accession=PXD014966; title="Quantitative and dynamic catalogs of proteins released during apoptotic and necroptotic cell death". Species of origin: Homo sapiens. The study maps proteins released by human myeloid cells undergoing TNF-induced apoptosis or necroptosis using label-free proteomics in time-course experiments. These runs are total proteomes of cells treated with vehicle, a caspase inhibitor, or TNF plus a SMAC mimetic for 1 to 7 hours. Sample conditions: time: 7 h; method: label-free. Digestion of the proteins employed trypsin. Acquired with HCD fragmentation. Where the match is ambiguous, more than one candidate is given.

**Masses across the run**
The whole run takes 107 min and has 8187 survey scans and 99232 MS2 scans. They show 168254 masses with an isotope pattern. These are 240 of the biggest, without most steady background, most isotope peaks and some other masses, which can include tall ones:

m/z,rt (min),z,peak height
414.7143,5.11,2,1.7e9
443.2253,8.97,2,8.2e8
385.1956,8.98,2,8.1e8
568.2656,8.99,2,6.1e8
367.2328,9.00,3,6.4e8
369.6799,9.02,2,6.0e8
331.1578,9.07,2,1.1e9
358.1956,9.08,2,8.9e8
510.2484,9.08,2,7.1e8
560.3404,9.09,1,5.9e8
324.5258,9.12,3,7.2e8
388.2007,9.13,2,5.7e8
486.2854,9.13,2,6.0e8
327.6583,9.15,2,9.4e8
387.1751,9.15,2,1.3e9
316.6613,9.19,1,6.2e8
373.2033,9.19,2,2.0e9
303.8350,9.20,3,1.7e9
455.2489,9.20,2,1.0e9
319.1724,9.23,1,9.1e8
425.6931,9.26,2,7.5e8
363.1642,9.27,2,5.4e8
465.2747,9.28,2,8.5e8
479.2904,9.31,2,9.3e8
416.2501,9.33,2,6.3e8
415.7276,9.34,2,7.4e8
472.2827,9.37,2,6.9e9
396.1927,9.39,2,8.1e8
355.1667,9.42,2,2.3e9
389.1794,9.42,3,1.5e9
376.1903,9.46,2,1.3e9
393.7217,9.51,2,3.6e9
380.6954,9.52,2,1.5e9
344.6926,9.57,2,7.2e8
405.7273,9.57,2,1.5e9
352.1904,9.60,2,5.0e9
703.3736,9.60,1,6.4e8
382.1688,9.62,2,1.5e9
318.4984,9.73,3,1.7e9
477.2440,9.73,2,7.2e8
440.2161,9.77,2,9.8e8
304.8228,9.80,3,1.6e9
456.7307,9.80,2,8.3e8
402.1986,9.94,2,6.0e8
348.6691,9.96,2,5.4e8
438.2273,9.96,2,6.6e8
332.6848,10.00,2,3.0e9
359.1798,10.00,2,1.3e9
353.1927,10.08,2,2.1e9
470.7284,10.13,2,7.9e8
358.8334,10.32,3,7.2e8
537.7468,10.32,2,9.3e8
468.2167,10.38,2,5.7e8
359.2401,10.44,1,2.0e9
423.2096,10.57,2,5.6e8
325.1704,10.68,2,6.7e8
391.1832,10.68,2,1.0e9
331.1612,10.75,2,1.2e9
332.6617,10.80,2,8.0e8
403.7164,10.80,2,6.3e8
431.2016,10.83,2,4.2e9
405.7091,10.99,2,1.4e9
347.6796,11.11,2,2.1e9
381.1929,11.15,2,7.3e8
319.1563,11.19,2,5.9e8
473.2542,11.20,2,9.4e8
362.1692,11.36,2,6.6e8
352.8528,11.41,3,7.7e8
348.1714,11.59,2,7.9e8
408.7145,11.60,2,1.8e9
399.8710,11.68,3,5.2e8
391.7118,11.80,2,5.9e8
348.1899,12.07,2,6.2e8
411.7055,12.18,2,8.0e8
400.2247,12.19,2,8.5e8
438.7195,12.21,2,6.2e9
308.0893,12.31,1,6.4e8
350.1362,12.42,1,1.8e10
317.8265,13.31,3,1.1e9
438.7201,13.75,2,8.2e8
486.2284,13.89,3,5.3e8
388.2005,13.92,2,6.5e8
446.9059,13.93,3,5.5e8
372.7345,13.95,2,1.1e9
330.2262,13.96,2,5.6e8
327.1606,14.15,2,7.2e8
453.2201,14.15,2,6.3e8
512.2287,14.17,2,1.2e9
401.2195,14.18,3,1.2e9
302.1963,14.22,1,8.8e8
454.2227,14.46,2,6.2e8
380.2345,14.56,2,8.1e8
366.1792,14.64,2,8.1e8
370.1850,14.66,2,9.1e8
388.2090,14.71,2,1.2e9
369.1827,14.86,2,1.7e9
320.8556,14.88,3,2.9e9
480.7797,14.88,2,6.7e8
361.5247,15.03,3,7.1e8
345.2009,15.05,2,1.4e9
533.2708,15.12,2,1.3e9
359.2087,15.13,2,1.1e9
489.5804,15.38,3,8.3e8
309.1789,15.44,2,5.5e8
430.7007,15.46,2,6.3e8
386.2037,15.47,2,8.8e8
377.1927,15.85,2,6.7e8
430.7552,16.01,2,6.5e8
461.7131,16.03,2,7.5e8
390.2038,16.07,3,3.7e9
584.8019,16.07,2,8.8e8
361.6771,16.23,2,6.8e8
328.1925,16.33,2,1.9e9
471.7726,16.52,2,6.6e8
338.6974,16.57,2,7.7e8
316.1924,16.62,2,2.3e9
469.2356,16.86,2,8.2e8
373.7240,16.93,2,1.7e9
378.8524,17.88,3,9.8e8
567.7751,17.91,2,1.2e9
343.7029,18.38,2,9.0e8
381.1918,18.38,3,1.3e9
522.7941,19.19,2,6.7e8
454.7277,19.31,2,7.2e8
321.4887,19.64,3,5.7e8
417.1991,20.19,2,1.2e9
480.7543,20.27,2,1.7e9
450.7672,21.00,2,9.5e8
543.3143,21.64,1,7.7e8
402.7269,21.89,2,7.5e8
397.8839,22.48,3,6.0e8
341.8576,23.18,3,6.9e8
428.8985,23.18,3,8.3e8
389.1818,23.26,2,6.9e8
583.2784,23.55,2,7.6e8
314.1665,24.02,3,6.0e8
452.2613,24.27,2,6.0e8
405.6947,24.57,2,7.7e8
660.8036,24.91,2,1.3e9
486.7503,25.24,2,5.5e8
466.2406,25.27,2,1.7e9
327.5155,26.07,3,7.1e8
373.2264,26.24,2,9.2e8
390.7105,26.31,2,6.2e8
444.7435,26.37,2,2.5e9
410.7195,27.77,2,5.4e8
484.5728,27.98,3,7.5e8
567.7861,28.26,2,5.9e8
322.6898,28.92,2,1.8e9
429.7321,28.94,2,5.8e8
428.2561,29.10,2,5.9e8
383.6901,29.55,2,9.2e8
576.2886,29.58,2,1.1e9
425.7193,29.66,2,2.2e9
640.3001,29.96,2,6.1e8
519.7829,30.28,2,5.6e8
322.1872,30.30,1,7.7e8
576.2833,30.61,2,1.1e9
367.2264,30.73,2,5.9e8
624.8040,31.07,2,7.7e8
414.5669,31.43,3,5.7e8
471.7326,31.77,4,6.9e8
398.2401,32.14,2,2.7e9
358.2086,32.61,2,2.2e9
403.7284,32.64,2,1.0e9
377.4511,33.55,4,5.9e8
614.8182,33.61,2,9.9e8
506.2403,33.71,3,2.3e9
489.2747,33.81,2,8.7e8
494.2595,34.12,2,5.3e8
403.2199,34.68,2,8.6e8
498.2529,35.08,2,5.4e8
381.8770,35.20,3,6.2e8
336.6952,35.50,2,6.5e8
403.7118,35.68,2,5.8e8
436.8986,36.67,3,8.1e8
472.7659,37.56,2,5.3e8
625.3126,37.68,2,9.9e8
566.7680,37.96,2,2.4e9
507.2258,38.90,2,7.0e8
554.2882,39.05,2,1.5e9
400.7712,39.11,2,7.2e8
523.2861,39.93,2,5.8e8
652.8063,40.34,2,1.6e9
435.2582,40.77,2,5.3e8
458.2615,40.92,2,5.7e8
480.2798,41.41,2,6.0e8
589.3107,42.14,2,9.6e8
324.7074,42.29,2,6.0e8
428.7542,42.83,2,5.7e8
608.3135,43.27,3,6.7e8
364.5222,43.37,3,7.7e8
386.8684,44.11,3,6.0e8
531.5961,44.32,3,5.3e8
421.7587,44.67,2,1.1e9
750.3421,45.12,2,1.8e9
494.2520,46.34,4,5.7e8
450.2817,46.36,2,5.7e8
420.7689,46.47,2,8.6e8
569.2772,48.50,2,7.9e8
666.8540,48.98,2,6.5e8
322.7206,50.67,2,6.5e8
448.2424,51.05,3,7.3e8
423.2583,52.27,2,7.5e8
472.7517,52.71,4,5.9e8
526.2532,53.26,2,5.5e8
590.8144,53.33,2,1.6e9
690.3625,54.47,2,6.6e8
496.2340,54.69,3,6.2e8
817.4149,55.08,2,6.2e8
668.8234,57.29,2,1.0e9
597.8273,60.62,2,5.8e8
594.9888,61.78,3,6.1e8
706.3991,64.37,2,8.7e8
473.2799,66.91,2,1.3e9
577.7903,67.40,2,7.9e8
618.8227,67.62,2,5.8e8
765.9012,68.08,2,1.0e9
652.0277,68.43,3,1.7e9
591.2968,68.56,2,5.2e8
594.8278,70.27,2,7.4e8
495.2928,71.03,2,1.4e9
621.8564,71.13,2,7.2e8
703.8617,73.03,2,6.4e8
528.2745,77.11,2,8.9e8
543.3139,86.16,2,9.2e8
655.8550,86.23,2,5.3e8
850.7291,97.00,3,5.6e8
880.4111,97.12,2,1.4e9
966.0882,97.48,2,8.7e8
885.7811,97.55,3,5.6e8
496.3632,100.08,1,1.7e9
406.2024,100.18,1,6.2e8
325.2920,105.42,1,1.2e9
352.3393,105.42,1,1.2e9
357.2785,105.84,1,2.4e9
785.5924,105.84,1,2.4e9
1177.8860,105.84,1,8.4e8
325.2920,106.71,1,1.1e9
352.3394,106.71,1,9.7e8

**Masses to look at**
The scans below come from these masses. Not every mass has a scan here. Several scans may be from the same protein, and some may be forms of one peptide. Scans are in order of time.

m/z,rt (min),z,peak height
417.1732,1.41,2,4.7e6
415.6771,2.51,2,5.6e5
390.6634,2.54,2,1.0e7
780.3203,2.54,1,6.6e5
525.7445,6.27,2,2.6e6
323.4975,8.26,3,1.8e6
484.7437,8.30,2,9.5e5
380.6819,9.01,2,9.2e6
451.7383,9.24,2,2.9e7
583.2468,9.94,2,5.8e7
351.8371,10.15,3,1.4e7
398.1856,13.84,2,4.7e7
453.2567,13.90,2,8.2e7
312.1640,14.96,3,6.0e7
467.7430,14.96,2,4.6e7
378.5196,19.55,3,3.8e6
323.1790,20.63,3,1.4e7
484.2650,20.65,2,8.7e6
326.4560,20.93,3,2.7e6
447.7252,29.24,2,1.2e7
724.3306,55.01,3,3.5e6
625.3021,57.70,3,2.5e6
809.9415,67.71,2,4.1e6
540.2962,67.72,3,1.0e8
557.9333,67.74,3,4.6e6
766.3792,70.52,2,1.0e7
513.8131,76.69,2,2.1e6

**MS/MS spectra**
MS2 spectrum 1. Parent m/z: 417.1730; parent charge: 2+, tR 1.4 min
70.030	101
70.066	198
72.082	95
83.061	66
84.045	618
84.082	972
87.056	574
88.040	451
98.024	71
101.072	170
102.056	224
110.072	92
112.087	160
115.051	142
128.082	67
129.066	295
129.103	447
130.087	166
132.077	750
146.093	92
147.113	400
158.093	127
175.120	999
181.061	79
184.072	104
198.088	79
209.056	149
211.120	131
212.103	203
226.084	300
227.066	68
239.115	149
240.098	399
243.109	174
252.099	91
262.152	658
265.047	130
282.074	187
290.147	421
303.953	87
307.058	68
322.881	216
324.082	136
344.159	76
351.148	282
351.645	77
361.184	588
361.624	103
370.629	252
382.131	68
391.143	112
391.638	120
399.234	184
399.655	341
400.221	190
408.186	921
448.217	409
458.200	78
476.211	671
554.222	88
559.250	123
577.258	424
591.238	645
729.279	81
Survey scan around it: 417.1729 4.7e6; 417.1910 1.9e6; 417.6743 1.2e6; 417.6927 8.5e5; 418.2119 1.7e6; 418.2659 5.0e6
Fragment assignments: imm Q-NH3 (84.045), a1 (87.056), imm D (88.040), imm Q (101.072), imm R-NH3 (112.087), y1-NH3 (158.093), y1 (175.120), b2-NH3 (226.084), b2 (243.109), y2 (290.147), y3-NH3 (344.159), y6-H2O^2+ (351.148), y3 (361.184), y4-H2O (458.200), y4 (476.211), y5 (591.238)
Putative IDs:
1. NQDDADR [almost certain, 99%]
Protein: DnaJ homolog subfamily C member 8 (DNAJC8, O75937)

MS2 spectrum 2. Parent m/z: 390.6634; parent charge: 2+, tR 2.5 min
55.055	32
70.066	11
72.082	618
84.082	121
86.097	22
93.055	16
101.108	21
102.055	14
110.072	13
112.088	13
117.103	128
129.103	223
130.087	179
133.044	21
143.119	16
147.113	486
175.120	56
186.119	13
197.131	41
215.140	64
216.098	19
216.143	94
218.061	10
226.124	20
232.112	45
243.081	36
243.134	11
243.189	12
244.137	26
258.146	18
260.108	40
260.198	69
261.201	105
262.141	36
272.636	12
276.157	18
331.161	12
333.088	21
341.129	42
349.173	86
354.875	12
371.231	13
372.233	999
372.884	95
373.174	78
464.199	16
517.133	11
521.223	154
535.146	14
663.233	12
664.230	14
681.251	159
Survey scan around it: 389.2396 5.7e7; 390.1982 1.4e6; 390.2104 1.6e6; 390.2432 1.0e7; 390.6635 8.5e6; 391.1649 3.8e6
Fragment assignments: imm V (72.082), imm K-NH3 (84.082), imm K (101.108), y1-H2O (129.103), y1-NH3 (130.087), imm C(cam) (133.044), y1 (147.113), internal C[+57.0215]G (218.061), a2 (232.112), b2 (260.108), y2 (262.141), y3-H2O (331.161), internal C[+57.0215]GD (333.088), y6^2+ (341.129), y3 (349.173), y4 (464.199), y5 (521.223), y6-NH3 (664.230), y6 (681.251)
Putative IDs:
1. VC[+57.0215]GDSDK [almost certain, 99%]
Protein: T-complex protein 1 subunit zeta (CCT6A, P40227)

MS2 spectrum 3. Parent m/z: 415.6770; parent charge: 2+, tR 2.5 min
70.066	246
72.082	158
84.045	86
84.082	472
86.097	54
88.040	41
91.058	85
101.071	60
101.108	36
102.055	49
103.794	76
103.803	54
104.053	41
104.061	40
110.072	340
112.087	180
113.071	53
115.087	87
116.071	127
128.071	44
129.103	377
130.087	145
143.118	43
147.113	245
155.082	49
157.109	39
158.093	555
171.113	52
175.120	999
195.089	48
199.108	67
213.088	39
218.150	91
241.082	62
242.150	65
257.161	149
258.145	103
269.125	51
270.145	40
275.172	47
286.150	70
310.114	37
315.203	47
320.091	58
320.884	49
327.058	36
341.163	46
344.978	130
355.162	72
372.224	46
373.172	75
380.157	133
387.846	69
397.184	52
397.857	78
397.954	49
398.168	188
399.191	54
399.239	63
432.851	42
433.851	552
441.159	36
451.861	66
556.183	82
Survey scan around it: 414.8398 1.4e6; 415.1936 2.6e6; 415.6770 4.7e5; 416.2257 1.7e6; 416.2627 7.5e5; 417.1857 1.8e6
Fragment assignments: imm Q-NH3 (84.045), imm K-NH3 (84.082), imm D (88.040), imm Q (101.071), imm K (101.108), imm M (104.053), imm H (110.072), y1-H2O (129.103), y1-NH3 (130.087), y1 (147.113), b2 (195.089), y2-H2O (257.161), y2-NH3 (258.145), y2 (275.172), b3 (310.114), y3-NH3 (373.172), b4 (441.159), b5 (556.183)
Putative IDs:
1. HGDMDQK [about even, 60%]
Protein: Eukaryotic initiation factor 4A-I (EIF4A1, P60842) (or a close relative), if the peptide is right

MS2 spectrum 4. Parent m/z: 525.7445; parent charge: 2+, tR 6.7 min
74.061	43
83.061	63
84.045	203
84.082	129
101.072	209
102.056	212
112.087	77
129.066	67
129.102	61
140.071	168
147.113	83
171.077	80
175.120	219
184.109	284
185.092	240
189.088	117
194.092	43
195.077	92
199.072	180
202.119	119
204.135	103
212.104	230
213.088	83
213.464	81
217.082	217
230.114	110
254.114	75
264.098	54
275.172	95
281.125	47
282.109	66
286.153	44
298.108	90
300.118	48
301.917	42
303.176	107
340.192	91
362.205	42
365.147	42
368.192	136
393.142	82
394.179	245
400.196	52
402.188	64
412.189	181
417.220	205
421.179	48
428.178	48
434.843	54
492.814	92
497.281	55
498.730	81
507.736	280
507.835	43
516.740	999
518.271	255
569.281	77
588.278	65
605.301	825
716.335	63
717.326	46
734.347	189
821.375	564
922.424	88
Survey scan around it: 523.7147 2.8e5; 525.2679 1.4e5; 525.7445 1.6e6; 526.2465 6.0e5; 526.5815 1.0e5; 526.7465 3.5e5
Fragment assignments: imm T (74.061), imm E-H2O (84.045), a1 (101.072), imm E (102.056), imm R-NH3 (112.087), internal TS-H2O (171.077), y1 (175.120), internal TS (189.088), internal SE-H2O (199.072), a2 (202.119), b2-H2O (212.104), b2-NH3 (213.088), internal SE (217.082), b2 (230.114), y2-NH3 (286.153), b3-NH3 (300.118), y2 (303.176), y3-NH3 (400.196), y7-H2O^2+ (402.188), y3 (417.220), b4-H2O (428.178), p-H2O^2+ (516.740), y4 (518.271), y5-NH3 (588.278), y5 (605.301), y6-H2O (716.335), y6 (734.347), y7 (821.375), y8 (922.424)
Putative IDs:
1. QTSESTNQR [almost certain, 99%]
Protein: Transmembrane emp24 domain-containing protein 9 (TMED9, Q9BVK6)

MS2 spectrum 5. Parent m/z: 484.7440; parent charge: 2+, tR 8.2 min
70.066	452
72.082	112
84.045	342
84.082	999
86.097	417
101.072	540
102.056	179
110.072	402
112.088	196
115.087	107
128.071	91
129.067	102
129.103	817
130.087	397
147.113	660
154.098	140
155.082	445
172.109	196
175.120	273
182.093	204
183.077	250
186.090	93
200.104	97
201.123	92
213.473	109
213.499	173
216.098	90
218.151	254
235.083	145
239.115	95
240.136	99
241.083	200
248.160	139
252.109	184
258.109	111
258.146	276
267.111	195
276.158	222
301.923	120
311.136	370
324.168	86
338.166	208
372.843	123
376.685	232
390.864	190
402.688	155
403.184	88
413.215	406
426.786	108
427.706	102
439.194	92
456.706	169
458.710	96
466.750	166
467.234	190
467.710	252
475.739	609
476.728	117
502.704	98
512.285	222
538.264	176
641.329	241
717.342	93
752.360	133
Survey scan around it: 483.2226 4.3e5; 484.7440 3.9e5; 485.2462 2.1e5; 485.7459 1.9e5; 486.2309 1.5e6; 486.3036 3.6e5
Fragment assignments: imm V (72.082), imm E-H2O (84.045), imm K-NH3 (84.082), a1 (101.072), imm E (102.056), imm H (110.072), y1-H2O (129.103), y1-NH3 (130.087), y1 (147.113), a2 (172.109), b2-H2O (182.093), b2-NH3 (183.077), b2 (200.104), internal HE-CO (239.115), internal QE (258.109), y2-H2O (258.146), internal HE (267.111), y2 (276.158), b3-NH3 (311.136), b6-H2O^2+ (338.166), y6-NH3^2+ (376.685), b7-H2O^2+ (402.688), b7-NH3^2+ (403.184), y3 (413.215), b4-H2O (439.194), p-H2O^2+ (475.739), y4 (512.285), b5-H2O (538.264), y5 (641.329), y6-NH3 (752.360)
Putative IDs:
1. QAQEVHEK [almost certain, 99%]
Protein: Triosephosphate isomerase (TPI1, P60174)

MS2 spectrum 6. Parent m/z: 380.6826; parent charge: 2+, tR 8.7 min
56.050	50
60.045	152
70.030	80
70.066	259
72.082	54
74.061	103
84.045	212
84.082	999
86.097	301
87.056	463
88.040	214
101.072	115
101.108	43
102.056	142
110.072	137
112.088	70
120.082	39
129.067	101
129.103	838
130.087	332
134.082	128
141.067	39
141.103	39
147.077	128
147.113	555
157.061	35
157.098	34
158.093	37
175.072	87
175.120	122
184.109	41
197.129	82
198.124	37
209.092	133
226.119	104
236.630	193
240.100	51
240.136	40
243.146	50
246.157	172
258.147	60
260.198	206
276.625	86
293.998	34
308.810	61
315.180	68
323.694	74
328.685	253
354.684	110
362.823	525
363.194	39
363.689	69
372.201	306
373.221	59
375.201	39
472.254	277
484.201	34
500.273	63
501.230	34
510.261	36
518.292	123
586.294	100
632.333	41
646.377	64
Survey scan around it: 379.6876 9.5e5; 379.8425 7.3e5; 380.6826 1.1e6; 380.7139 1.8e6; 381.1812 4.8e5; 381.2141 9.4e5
Fragment assignments: a1 (60.045), imm P (70.066), imm E-H2O (84.045), imm N (87.056), imm E (102.056), imm R-NH3 (112.088), a2 (147.077), b2-H2O (157.061), y1-NH3 (158.093), b2 (175.072), y1 (175.120), y4^2+ (236.630), y2 (246.157), y3 (375.201), y4 (472.254), y5 (586.294)
Putative IDs:
1. SSNPEAR [almost certain, 98%]
Protein: DNA excision repair protein ERCC-6-like (ERCC6L, Q2NKX8)

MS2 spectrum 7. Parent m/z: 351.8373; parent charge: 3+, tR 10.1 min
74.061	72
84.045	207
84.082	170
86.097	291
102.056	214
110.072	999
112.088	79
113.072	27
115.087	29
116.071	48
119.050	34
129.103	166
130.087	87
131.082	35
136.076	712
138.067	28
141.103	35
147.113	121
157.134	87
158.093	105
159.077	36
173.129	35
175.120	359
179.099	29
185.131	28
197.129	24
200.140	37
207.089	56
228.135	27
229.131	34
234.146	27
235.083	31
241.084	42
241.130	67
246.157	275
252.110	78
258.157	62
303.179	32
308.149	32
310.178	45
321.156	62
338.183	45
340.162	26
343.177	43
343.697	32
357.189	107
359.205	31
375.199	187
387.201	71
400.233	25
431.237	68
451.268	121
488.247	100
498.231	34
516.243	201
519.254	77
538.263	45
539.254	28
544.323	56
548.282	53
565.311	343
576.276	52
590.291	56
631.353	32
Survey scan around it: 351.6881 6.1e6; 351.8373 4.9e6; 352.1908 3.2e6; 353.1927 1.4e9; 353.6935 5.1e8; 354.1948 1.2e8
Fragment assignments: a1 (74.061), imm E-H2O (84.045), imm E (102.056), imm R-NH3 (112.088), imm Y (136.076), y1-NH3 (158.093), y1 (175.120), y3-H2O^2+ (179.099), y2-NH3 (229.131), b2-NH3 (241.130), y2 (246.157), b2 (258.157), y3-H2O (357.189), a3 (359.205), y3 (375.199), b3 (387.201), a4 (488.247), b4-H2O (498.231), b4 (516.243), y4 (538.263)
Putative IDs:
1. TREEYEAR [almost certain, 99%]
Protein: Tyrosine-protein kinase BAZ1B (BAZ1B, Q9UIG0)

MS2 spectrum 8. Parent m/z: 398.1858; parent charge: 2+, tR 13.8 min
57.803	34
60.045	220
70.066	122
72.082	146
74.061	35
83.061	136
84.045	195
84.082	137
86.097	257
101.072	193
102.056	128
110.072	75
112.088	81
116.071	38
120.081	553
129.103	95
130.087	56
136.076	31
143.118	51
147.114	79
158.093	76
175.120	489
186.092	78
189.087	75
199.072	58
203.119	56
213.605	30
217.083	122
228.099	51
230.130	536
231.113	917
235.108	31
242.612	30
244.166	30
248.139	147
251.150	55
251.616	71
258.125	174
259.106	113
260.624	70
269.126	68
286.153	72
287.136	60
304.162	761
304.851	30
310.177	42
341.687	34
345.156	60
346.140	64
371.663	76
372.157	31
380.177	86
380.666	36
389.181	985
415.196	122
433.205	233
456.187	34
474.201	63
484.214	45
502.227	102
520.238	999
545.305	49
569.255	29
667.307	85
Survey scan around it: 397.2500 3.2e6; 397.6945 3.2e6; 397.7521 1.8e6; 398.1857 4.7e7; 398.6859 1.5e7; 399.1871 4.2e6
Fragment assignments: imm S (60.045), imm E-H2O (84.045), a2 (101.072), imm E (102.056), imm R-NH3 (112.088), imm F (120.081), y1-NH3 (158.093), y1 (175.120), internal SE-CO (189.087), internal SE-H2O (199.072), internal SE (217.083), internal FS (235.108), a3 (248.139), y4-H2O^2+ (251.616), b3-H2O (258.125), y4^2+ (260.624), y2-H2O (286.153), y2-NH3 (287.136), y2 (304.162), b4-H2O (345.156), p-H2O^2+ (389.181), y3-H2O (415.196), y3 (433.205), b5-H2O (474.201), y4-H2O (502.227), y4 (520.238), y5 (667.307)
Putative IDs:
1. AGFSEER [less likely, 35%]
2. AGFESER [less likely, 10%]
The peaks leave doubt about the order of one residue pair.

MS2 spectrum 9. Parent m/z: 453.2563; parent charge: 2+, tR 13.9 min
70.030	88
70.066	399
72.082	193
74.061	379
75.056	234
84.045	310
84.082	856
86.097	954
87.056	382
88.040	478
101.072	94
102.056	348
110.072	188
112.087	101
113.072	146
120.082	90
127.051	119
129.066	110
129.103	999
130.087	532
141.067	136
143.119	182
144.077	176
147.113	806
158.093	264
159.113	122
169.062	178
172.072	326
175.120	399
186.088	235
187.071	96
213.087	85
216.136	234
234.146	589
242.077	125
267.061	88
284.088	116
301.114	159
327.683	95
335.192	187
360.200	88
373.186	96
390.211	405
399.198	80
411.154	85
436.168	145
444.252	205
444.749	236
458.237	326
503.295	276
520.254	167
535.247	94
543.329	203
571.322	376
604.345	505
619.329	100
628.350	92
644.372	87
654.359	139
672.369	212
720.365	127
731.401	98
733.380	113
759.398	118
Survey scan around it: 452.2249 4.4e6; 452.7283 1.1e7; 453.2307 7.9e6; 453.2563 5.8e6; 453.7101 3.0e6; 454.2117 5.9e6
Fragment assignments: imm V (72.082), imm T (74.061), imm K-NH3 (84.082), imm L/I (86.097), imm D (88.040), imm R-NH3 (112.087), y1-H2O (129.103), y1-NH3 (130.087), y1 (147.113), y2-H2O (216.136), y2 (234.146), b6-H2O^2+ (327.683), y3 (335.192), p-H2O^2+ (444.252), p-NH3^2+ (444.749), b4 (458.237), a5 (543.329), b5 (571.322), a6 (644.372), b6-H2O (654.359), b6 (672.369), y7-H2O (731.401), b7 (759.398)
Putative IDs:
1. RDSVLTSK [almost certain, 98%]
Protein: DnaJ homolog subfamily C member 8 (DNAJC8, O75937)

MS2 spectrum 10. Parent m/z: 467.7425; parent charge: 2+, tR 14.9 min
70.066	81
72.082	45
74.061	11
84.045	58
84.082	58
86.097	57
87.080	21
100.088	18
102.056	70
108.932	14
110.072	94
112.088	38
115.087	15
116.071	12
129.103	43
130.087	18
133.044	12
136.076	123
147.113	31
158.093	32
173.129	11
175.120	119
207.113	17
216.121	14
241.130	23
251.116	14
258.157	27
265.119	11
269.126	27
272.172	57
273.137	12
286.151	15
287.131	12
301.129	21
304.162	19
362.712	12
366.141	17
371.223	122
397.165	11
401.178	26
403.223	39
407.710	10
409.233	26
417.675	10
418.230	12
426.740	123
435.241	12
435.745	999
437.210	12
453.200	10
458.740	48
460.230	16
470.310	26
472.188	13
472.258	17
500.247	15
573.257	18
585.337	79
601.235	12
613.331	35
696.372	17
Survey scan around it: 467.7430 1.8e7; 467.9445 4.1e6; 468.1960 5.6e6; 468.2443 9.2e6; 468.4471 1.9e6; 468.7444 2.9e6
Fragment assignments: imm V (72.082), imm E-H2O (84.045), imm L/I (86.097), a1 (102.056), imm R-NH3 (112.088), y1-NH3 (158.093), y1 (175.120), a2 (258.157), b2-NH3 (269.126), b2 (286.151), y6-CH4SO^2+ (371.223), b3 (401.178), y6^2+ (403.223), y3 (435.241), p-CH4SO^2+ (435.745), p-H2O^2+ (458.740), y4-CH4SO (470.310), b4 (500.247), a5 (585.337), b5 (613.331), b6-CH4SO (696.372)
Putative IDs:
1. ERDVIM[+15.9949]R [almost certain, 99%]
Protein: Eukaryotic initiation factor 4A-I (EIF4A1, P60842) (or a close relative)

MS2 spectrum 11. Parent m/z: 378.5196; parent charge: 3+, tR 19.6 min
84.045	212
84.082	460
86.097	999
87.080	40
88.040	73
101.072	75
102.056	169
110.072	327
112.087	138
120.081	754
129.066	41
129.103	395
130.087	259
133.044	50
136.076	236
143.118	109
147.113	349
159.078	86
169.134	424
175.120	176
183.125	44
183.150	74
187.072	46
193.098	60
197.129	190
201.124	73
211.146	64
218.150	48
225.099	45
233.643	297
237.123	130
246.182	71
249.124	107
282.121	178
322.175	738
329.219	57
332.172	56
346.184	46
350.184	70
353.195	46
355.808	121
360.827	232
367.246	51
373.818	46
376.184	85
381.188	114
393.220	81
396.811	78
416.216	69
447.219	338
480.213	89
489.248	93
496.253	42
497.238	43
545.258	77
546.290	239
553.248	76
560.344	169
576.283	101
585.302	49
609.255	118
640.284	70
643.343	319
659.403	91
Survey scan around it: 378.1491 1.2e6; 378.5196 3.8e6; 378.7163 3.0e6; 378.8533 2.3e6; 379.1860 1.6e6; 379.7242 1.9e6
Fragment assignments: imm K-NH3 (84.082), imm L/I (86.097), imm H (110.072), y1-H2O (129.103), y1-NH3 (130.087), imm C(cam) (133.044), y1 (147.113), y2 (246.182), b3 (282.121), y3-CH4SO (329.219), a4 (353.195), b4 (381.188), y3 (393.220), y4-CH4SO (489.248), y4 (553.248), y5-CH4SO (576.283), y5 (640.284)
Putative IDs:
1. GSHVLSC[+57.0215]M[+15.9949]VK [almost certain, 99%]
Protein: Tyrosine-protein kinase BAZ1B (BAZ1B, Q9UIG0)

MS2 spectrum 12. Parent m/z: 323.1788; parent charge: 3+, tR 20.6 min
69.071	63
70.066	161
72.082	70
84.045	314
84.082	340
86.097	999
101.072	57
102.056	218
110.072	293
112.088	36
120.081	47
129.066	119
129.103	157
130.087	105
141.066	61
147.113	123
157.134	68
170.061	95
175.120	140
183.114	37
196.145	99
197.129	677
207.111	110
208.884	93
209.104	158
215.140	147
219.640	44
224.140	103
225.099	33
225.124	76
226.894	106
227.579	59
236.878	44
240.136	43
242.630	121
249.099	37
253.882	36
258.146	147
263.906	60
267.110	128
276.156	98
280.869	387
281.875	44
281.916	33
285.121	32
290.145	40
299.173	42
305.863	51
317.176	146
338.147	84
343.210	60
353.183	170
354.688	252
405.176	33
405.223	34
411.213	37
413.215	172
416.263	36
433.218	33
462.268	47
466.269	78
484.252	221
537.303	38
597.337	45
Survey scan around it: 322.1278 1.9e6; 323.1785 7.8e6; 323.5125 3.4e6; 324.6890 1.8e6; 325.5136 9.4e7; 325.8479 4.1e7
Fragment assignments: imm E-H2O (84.045), imm K-NH3 (84.082), imm L/I (86.097), a1 (101.072), imm E (102.056), imm H (110.072), y1-H2O (129.103), y1-NH3 (130.087), y1 (147.113), y3^2+ (207.111), internal AH (209.104), b2-H2O (224.140), b2-NH3 (225.124), y4^2+ (242.630), internal HE-H2O (249.099), y2-H2O (258.146), internal HE (267.110), y2 (276.156), y5^2+ (299.173), p-H2O^3+ (317.176), internal AHE (338.147), b3-H2O (353.183), y6-H2O^2+ (354.688), b7^2+ (411.213), y3 (413.215), b4-H2O (466.269), y4 (484.252), b5-H2O (537.303), y5 (597.337)
Putative IDs:
1. QLEIAHEK [almost certain, 99%]
Protein: Alpha-2-macroglobulin receptor-associated protein (LRPAP1, P30533)

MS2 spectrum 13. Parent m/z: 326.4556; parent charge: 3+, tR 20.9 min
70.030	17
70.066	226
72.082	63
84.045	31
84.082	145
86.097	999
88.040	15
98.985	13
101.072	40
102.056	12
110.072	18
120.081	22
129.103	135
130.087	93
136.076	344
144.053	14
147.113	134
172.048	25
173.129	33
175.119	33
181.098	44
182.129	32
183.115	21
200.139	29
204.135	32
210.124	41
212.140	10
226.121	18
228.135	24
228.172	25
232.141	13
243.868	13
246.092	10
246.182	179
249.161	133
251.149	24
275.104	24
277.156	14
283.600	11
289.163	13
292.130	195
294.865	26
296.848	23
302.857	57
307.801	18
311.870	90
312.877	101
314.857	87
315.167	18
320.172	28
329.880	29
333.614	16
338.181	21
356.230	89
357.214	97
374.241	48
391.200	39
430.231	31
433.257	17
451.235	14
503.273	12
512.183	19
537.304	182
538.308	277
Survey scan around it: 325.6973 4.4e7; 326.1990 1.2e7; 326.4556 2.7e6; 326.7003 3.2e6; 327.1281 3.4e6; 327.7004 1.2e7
Fragment assignments: no assignments
Putative IDs: unassigned

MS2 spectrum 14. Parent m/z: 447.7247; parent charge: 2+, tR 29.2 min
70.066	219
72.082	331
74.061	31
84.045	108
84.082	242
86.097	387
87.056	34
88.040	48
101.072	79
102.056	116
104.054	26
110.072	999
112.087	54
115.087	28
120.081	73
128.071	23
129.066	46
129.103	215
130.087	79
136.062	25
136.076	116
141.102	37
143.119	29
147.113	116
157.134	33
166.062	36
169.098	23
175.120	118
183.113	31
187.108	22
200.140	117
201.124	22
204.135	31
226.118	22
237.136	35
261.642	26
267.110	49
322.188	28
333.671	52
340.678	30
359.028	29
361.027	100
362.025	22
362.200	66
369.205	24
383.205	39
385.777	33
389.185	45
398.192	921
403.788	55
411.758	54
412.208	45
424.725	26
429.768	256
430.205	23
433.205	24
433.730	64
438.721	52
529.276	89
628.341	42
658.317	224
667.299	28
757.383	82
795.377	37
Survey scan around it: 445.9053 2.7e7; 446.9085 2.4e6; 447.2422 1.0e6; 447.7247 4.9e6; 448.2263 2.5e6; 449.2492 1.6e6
Fragment assignments: imm V (72.082), imm T (74.061), imm E-H2O (84.045), imm K-NH3 (84.082), imm E (102.056), imm H (110.072), y1-H2O (129.103), y1-NH3 (130.087), y1 (147.113), y2-NH3 (187.108), y2 (204.135), b2 (267.110), p-H2O^2+ (438.721), y5 (529.276), y6 (628.341), y7 (757.383)
Putative IDs:
1. HEVTHSGK [almost certain, 99%]
Protein: Zinc finger protein 844 (ZNF844, Q08AG5)

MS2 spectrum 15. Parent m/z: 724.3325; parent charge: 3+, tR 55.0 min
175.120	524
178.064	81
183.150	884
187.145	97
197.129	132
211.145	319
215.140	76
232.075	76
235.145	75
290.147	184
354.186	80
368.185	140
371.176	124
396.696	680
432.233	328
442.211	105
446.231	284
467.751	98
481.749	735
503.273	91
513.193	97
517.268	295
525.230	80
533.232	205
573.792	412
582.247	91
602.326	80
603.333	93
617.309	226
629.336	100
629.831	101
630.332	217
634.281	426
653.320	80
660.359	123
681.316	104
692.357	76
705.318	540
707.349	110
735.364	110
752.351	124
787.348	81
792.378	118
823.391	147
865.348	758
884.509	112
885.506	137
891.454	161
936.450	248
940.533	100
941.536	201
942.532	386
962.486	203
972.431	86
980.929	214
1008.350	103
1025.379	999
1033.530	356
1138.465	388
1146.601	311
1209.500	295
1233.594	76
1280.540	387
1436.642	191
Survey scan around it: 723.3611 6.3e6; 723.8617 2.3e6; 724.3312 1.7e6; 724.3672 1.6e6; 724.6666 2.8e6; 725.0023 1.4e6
Fragment assignments: y1 (175.120), a2 (183.150), b2 (211.145), internal C[+57.0215]A (232.075), y2 (290.147), b7^2+ (368.185), b3 (371.176), b8^2+ (396.696), b4 (442.211), b9^2+ (446.231), b10^2+ (481.749), y8^2+ (513.193), b11^2+ (517.268), y4 (533.232), y5 (634.281), y6 (705.318), b7 (735.364), y14^2+ (787.348), b8 (792.378), y7 (865.348), b9 (891.454), b10 (962.486), y18^2+ (980.929), y8-NH3 (1008.350), y8 (1025.379), b11 (1033.530), y9 (1138.465), y10 (1209.500), y11 (1280.540), y13 (1436.642)
Putative IDs:
1. PIC[+57.0215]AVGHGVAALC[+57.0215]C[+57.0215]ATNEDR [almost certain, 99%]
Protein: Glutamine amidotransferase-like class 1 domain-containing protein 1 (GATD1, Q8NB37)

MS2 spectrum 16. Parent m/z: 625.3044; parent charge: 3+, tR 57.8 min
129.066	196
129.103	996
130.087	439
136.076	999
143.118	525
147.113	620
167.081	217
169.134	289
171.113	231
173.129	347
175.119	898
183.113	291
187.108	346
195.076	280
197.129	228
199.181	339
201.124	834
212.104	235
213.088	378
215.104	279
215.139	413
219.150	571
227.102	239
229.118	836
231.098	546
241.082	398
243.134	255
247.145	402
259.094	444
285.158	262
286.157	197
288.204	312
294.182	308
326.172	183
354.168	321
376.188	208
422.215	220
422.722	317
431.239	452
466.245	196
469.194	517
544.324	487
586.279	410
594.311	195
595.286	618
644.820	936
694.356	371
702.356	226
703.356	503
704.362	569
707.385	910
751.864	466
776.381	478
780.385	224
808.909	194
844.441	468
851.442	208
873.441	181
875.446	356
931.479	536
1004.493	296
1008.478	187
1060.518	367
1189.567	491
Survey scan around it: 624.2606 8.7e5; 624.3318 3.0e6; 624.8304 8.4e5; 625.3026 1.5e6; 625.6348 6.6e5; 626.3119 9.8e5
Fragment assignments: imm Y (136.076), y1 (175.119), internal DV-CO (187.108), internal LD-CO (201.124), internal DV (215.104), internal EL-CO (215.139), internal LD (229.118), a2 (231.098), b2-H2O (241.082), internal EL (243.134), b2 (259.094), y2-NH3 (286.157), b3-H2O (354.168), y6^2+ (422.722), y3 (431.239), y7^2+ (466.245), b4-H2O (469.194), y4 (544.324), b5 (586.279), y9^2+ (595.286), y10^2+ (644.820), y11^2+ (694.356), y5 (707.385), y12^2+ (751.864), y6 (844.441), y7 (931.479), y8 (1060.518), y9 (1189.567)
Putative IDs:
1. EELDVVEESHYIQQR [almost certain, 99%]
Protein: DNA excision repair protein ERCC-6-like (ERCC6L, Q2NKX8)

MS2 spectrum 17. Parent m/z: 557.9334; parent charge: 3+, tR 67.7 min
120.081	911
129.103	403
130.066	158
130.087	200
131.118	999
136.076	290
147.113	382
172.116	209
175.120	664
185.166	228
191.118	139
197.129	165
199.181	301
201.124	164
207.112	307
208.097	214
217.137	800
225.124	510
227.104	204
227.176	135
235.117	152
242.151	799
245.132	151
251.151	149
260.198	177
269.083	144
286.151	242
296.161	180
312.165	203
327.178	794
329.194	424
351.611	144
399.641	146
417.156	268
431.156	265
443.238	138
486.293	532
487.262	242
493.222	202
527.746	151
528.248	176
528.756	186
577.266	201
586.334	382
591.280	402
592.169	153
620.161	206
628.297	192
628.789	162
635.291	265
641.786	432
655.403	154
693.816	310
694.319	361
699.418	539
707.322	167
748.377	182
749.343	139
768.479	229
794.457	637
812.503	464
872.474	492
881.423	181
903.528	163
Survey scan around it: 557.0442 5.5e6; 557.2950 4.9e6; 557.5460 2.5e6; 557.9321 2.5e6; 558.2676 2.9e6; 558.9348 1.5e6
Fragment assignments: y1 (175.120), y4-NH3^2+ (207.112), b2-NH3 (225.124), b2 (242.151), y3-NH3 (312.165), y3 (329.194), y5 (487.262), y6 (586.334), y7 (699.418), b14^2+ (749.343), y8 (812.503)
Putative IDs:
1. LQMEAPHIIVGTPGR + an iron(III) ion in place of three protons (+52.911 Da) (site open) [highly likely, 90%]
Protein: Eukaryotic initiation factor 4A-I (EIF4A1, P60842)

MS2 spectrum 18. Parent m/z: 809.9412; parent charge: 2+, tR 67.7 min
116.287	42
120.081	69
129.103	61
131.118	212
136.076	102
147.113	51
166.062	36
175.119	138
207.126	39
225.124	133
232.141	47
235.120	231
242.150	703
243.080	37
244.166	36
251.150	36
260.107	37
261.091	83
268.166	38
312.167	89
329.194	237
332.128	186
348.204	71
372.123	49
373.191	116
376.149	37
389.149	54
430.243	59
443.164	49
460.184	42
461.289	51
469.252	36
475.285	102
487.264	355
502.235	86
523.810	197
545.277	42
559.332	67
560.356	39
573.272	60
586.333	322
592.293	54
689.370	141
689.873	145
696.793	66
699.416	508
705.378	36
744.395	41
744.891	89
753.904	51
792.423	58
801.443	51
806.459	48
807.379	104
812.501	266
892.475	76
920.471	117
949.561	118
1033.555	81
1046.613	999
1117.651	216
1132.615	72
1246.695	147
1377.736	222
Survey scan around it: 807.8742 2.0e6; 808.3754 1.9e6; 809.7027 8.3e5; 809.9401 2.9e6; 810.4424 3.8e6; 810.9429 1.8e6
Relative to scan 17, the neutral mass is about 52.91 Da lighter. Shared peaks include scan 17's b2, y1, y3, y5, y6, y7 and y8.
Fragment assignments: y1 (175.119), internal PH-CO (207.126), b2-NH3 (225.124), y2 (232.141), internal PH (235.120), b2 (242.150), internal ME-H2O (243.080), internal HI (251.150), internal QM (260.107), internal ME (261.091), y3-NH3 (312.167), y3 (329.194), internal MEA (332.128), internal PHI (348.204), b3 (373.191), internal QME (389.149), y4 (430.243), internal QMEA (460.184), internal PHII (461.289), y5-H2O (469.252), y9^2+ (475.285), y5 (487.264), b4 (502.235), y10^2+ (523.810), a5 (545.277), y11^2+ (559.332), internal PHIIV (560.356), b5 (573.272), y6 (586.333), y13^2+ (689.370), y13^2+ isotope (689.873), y7 (699.416), y14-H2O^2+ (744.395), y14-NH3^2+ (744.891), b7 (807.379), y8 (812.501), a8 (892.475), b8 (920.471), y9 (949.561), b9 (1033.555), y10 (1046.613), y11 (1117.651), b10 (1132.615), y12 (1246.695), y13 (1377.736)
Putative IDs:
1. LQMEAPHIIVGTPGR [almost certain, 99%]
Protein: Eukaryotic initiation factor 4A-I (EIF4A1, P60842)

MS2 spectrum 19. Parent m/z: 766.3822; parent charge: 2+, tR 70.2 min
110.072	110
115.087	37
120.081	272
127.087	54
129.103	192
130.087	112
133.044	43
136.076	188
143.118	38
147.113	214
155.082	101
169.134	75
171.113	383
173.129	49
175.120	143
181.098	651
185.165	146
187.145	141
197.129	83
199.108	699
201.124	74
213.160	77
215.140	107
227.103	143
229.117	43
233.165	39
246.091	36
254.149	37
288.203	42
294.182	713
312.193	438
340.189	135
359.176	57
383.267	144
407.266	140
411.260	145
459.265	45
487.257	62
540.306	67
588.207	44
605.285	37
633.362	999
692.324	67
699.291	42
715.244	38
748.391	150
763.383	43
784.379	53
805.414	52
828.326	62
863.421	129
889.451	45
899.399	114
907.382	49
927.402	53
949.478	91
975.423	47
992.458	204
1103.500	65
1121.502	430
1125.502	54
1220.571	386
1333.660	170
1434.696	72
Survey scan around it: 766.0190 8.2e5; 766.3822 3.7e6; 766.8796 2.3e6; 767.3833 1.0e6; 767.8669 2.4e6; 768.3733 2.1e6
Fragment assignments: imm F (120.081), y1-H2O (129.103), y1-NH3 (130.087), y1 (147.113), a2 (171.113), b2-H2O (181.098), internal IV-CO (185.165), internal TI-CO (187.145), internal TI-H2O (197.129), b2 (199.108), internal VE-CO (201.124), internal IV (213.160), internal TI (215.140), internal PE (227.103), internal VE (229.117), y2 (294.182), b3 (312.193), internal PEL (340.189), a4 (383.267), y3 (407.266), b4 (411.260), internal PELF (487.257), b5 (540.306), y5 (633.362), y6 (748.391), b7 (784.379), y7 (863.421), b8 (899.399), y8-NH3 (975.423), y8 (992.458), y9-H2O (1103.500), y9 (1121.502), b10 (1125.502), y10 (1220.571), y11 (1333.660), y12 (1434.696)
Putative IDs:
1. PTIVEEDDPELFK [almost certain, 99%]
Protein: DnaJ homolog subfamily C member 8 (DNAJC8, O75937)

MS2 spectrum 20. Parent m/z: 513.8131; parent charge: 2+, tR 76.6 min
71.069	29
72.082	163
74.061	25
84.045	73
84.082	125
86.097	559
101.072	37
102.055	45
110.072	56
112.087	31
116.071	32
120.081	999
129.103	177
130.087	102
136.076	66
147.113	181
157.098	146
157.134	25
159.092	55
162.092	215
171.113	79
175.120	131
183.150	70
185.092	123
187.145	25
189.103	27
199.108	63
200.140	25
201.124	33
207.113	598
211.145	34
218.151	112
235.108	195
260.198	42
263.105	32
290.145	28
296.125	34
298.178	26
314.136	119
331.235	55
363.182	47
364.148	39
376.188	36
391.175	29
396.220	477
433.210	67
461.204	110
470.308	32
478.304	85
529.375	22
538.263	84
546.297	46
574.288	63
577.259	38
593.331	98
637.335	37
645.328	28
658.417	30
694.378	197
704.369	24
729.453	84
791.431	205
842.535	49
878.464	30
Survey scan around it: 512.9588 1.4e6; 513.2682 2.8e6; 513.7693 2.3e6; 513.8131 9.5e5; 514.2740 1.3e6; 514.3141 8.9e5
Fragment assignments: imm V (72.082), imm E-H2O (84.045), imm K-NH3 (84.082), imm L/I (86.097), imm E (102.055), y1-H2O (129.103), y1-NH3 (130.087), y1 (147.113), a2 (157.098), b2 (185.092), y2 (260.198), b3 (298.178), y5 (529.375), b6-H2O (593.331), y6 (658.417), y7 (729.453), y8 (842.535)
Putative IDs:
1. SPLAELGVLK [almost certain, 99%]
Protein: DNA excision repair protein ERCC-6-like (ERCC6L, Q2NKX8)
Probable co-eluting peptide: FSPTDFLAK (2+), giving y2 (218.151), b2 (235.108), y3 (331.235), b4 (433.210), y4 (478.304), y6 (694.378), y7 (791.431), y8 (878.464)

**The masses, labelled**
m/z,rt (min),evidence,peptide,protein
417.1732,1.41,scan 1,NQDDADR,DNAJC8
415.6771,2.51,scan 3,HGDMDQK (uncertain),"EIF4A1 (or a close relative), if the peptide is right"
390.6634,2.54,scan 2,VC[+57.0215]GDSDK,CCT6A
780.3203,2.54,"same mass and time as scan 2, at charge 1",VC[+57.0215]GDSDK,CCT6A
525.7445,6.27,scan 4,QTSESTNQR,TMED9
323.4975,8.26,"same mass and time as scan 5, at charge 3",QAQEVHEK,TPI1
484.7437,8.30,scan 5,QAQEVHEK,TPI1
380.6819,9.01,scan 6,SSNPEAR,ERCC6L
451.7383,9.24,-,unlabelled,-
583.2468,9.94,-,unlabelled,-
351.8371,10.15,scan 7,TREEYEAR,BAZ1B
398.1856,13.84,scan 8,AGFSEER (only a guess),-
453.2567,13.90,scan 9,RDSVLTSK,DNAJC8
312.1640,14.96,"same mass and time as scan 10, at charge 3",ERDVIM[+15.9949]R,EIF4A1 (or a close relative)
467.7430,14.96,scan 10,ERDVIM[+15.9949]R,EIF4A1 (or a close relative)
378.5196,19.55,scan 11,GSHVLSC[+57.0215]M[+15.9949]VK,BAZ1B
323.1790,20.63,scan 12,QLEIAHEK,LRPAP1
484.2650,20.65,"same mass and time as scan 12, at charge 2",QLEIAHEK,LRPAP1
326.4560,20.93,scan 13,unlabelled,-
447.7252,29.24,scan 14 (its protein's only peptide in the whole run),HEVTHSGK,ZNF844 (rests on one peptide)
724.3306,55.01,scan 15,PIC[+57.0215]AVGHGVAALC[+57.0215]C[+57.0215]ATNEDR,GATD1
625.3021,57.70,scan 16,EELDVVEESHYIQQR,ERCC6L
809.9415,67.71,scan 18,LQMEAPHIIVGTPGR,EIF4A1
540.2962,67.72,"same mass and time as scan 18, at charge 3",LQMEAPHIIVGTPGR,EIF4A1
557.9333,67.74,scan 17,"LQMEAPHIIVGTPGR plus an iron(III) ion in place of three protons (+52.911 Da), site not determined",EIF4A1
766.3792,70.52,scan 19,PTIVEEDDPELFK,DNAJC8
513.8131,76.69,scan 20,SPLAELGVLK,ERCC6L

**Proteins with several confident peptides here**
- Scans 1, 9 and 19: 3 peptides of DnaJ homolog subfamily C member 8 (DNAJC8, O75937). These scans cover residues 33-40, 89-95 and 147-159 of its 253 residues.
- Scans 6, 16 and 20: 3 peptides of DNA excision repair protein ERCC-6-like (ERCC6L, Q2NKX8). These scans cover residues 338-344, 399-408 and 686-700 of its 1250 residues.
- Scans 7 and 11: 2 peptides of Tyrosine-protein kinase BAZ1B (BAZ1B, Q9UIG0). These scans cover residues 34-41 and 1422-1431 of its 1483 residues.
- Scans 10, 17 and 18: 2 peptides of Eukaryotic initiation factor 4A-I (EIF4A1, P60842). These scans cover residues 147-161 and 310-316 of its 406 residues. 1 of the peptides could also come from a close relative. Scan 3 may belong here too.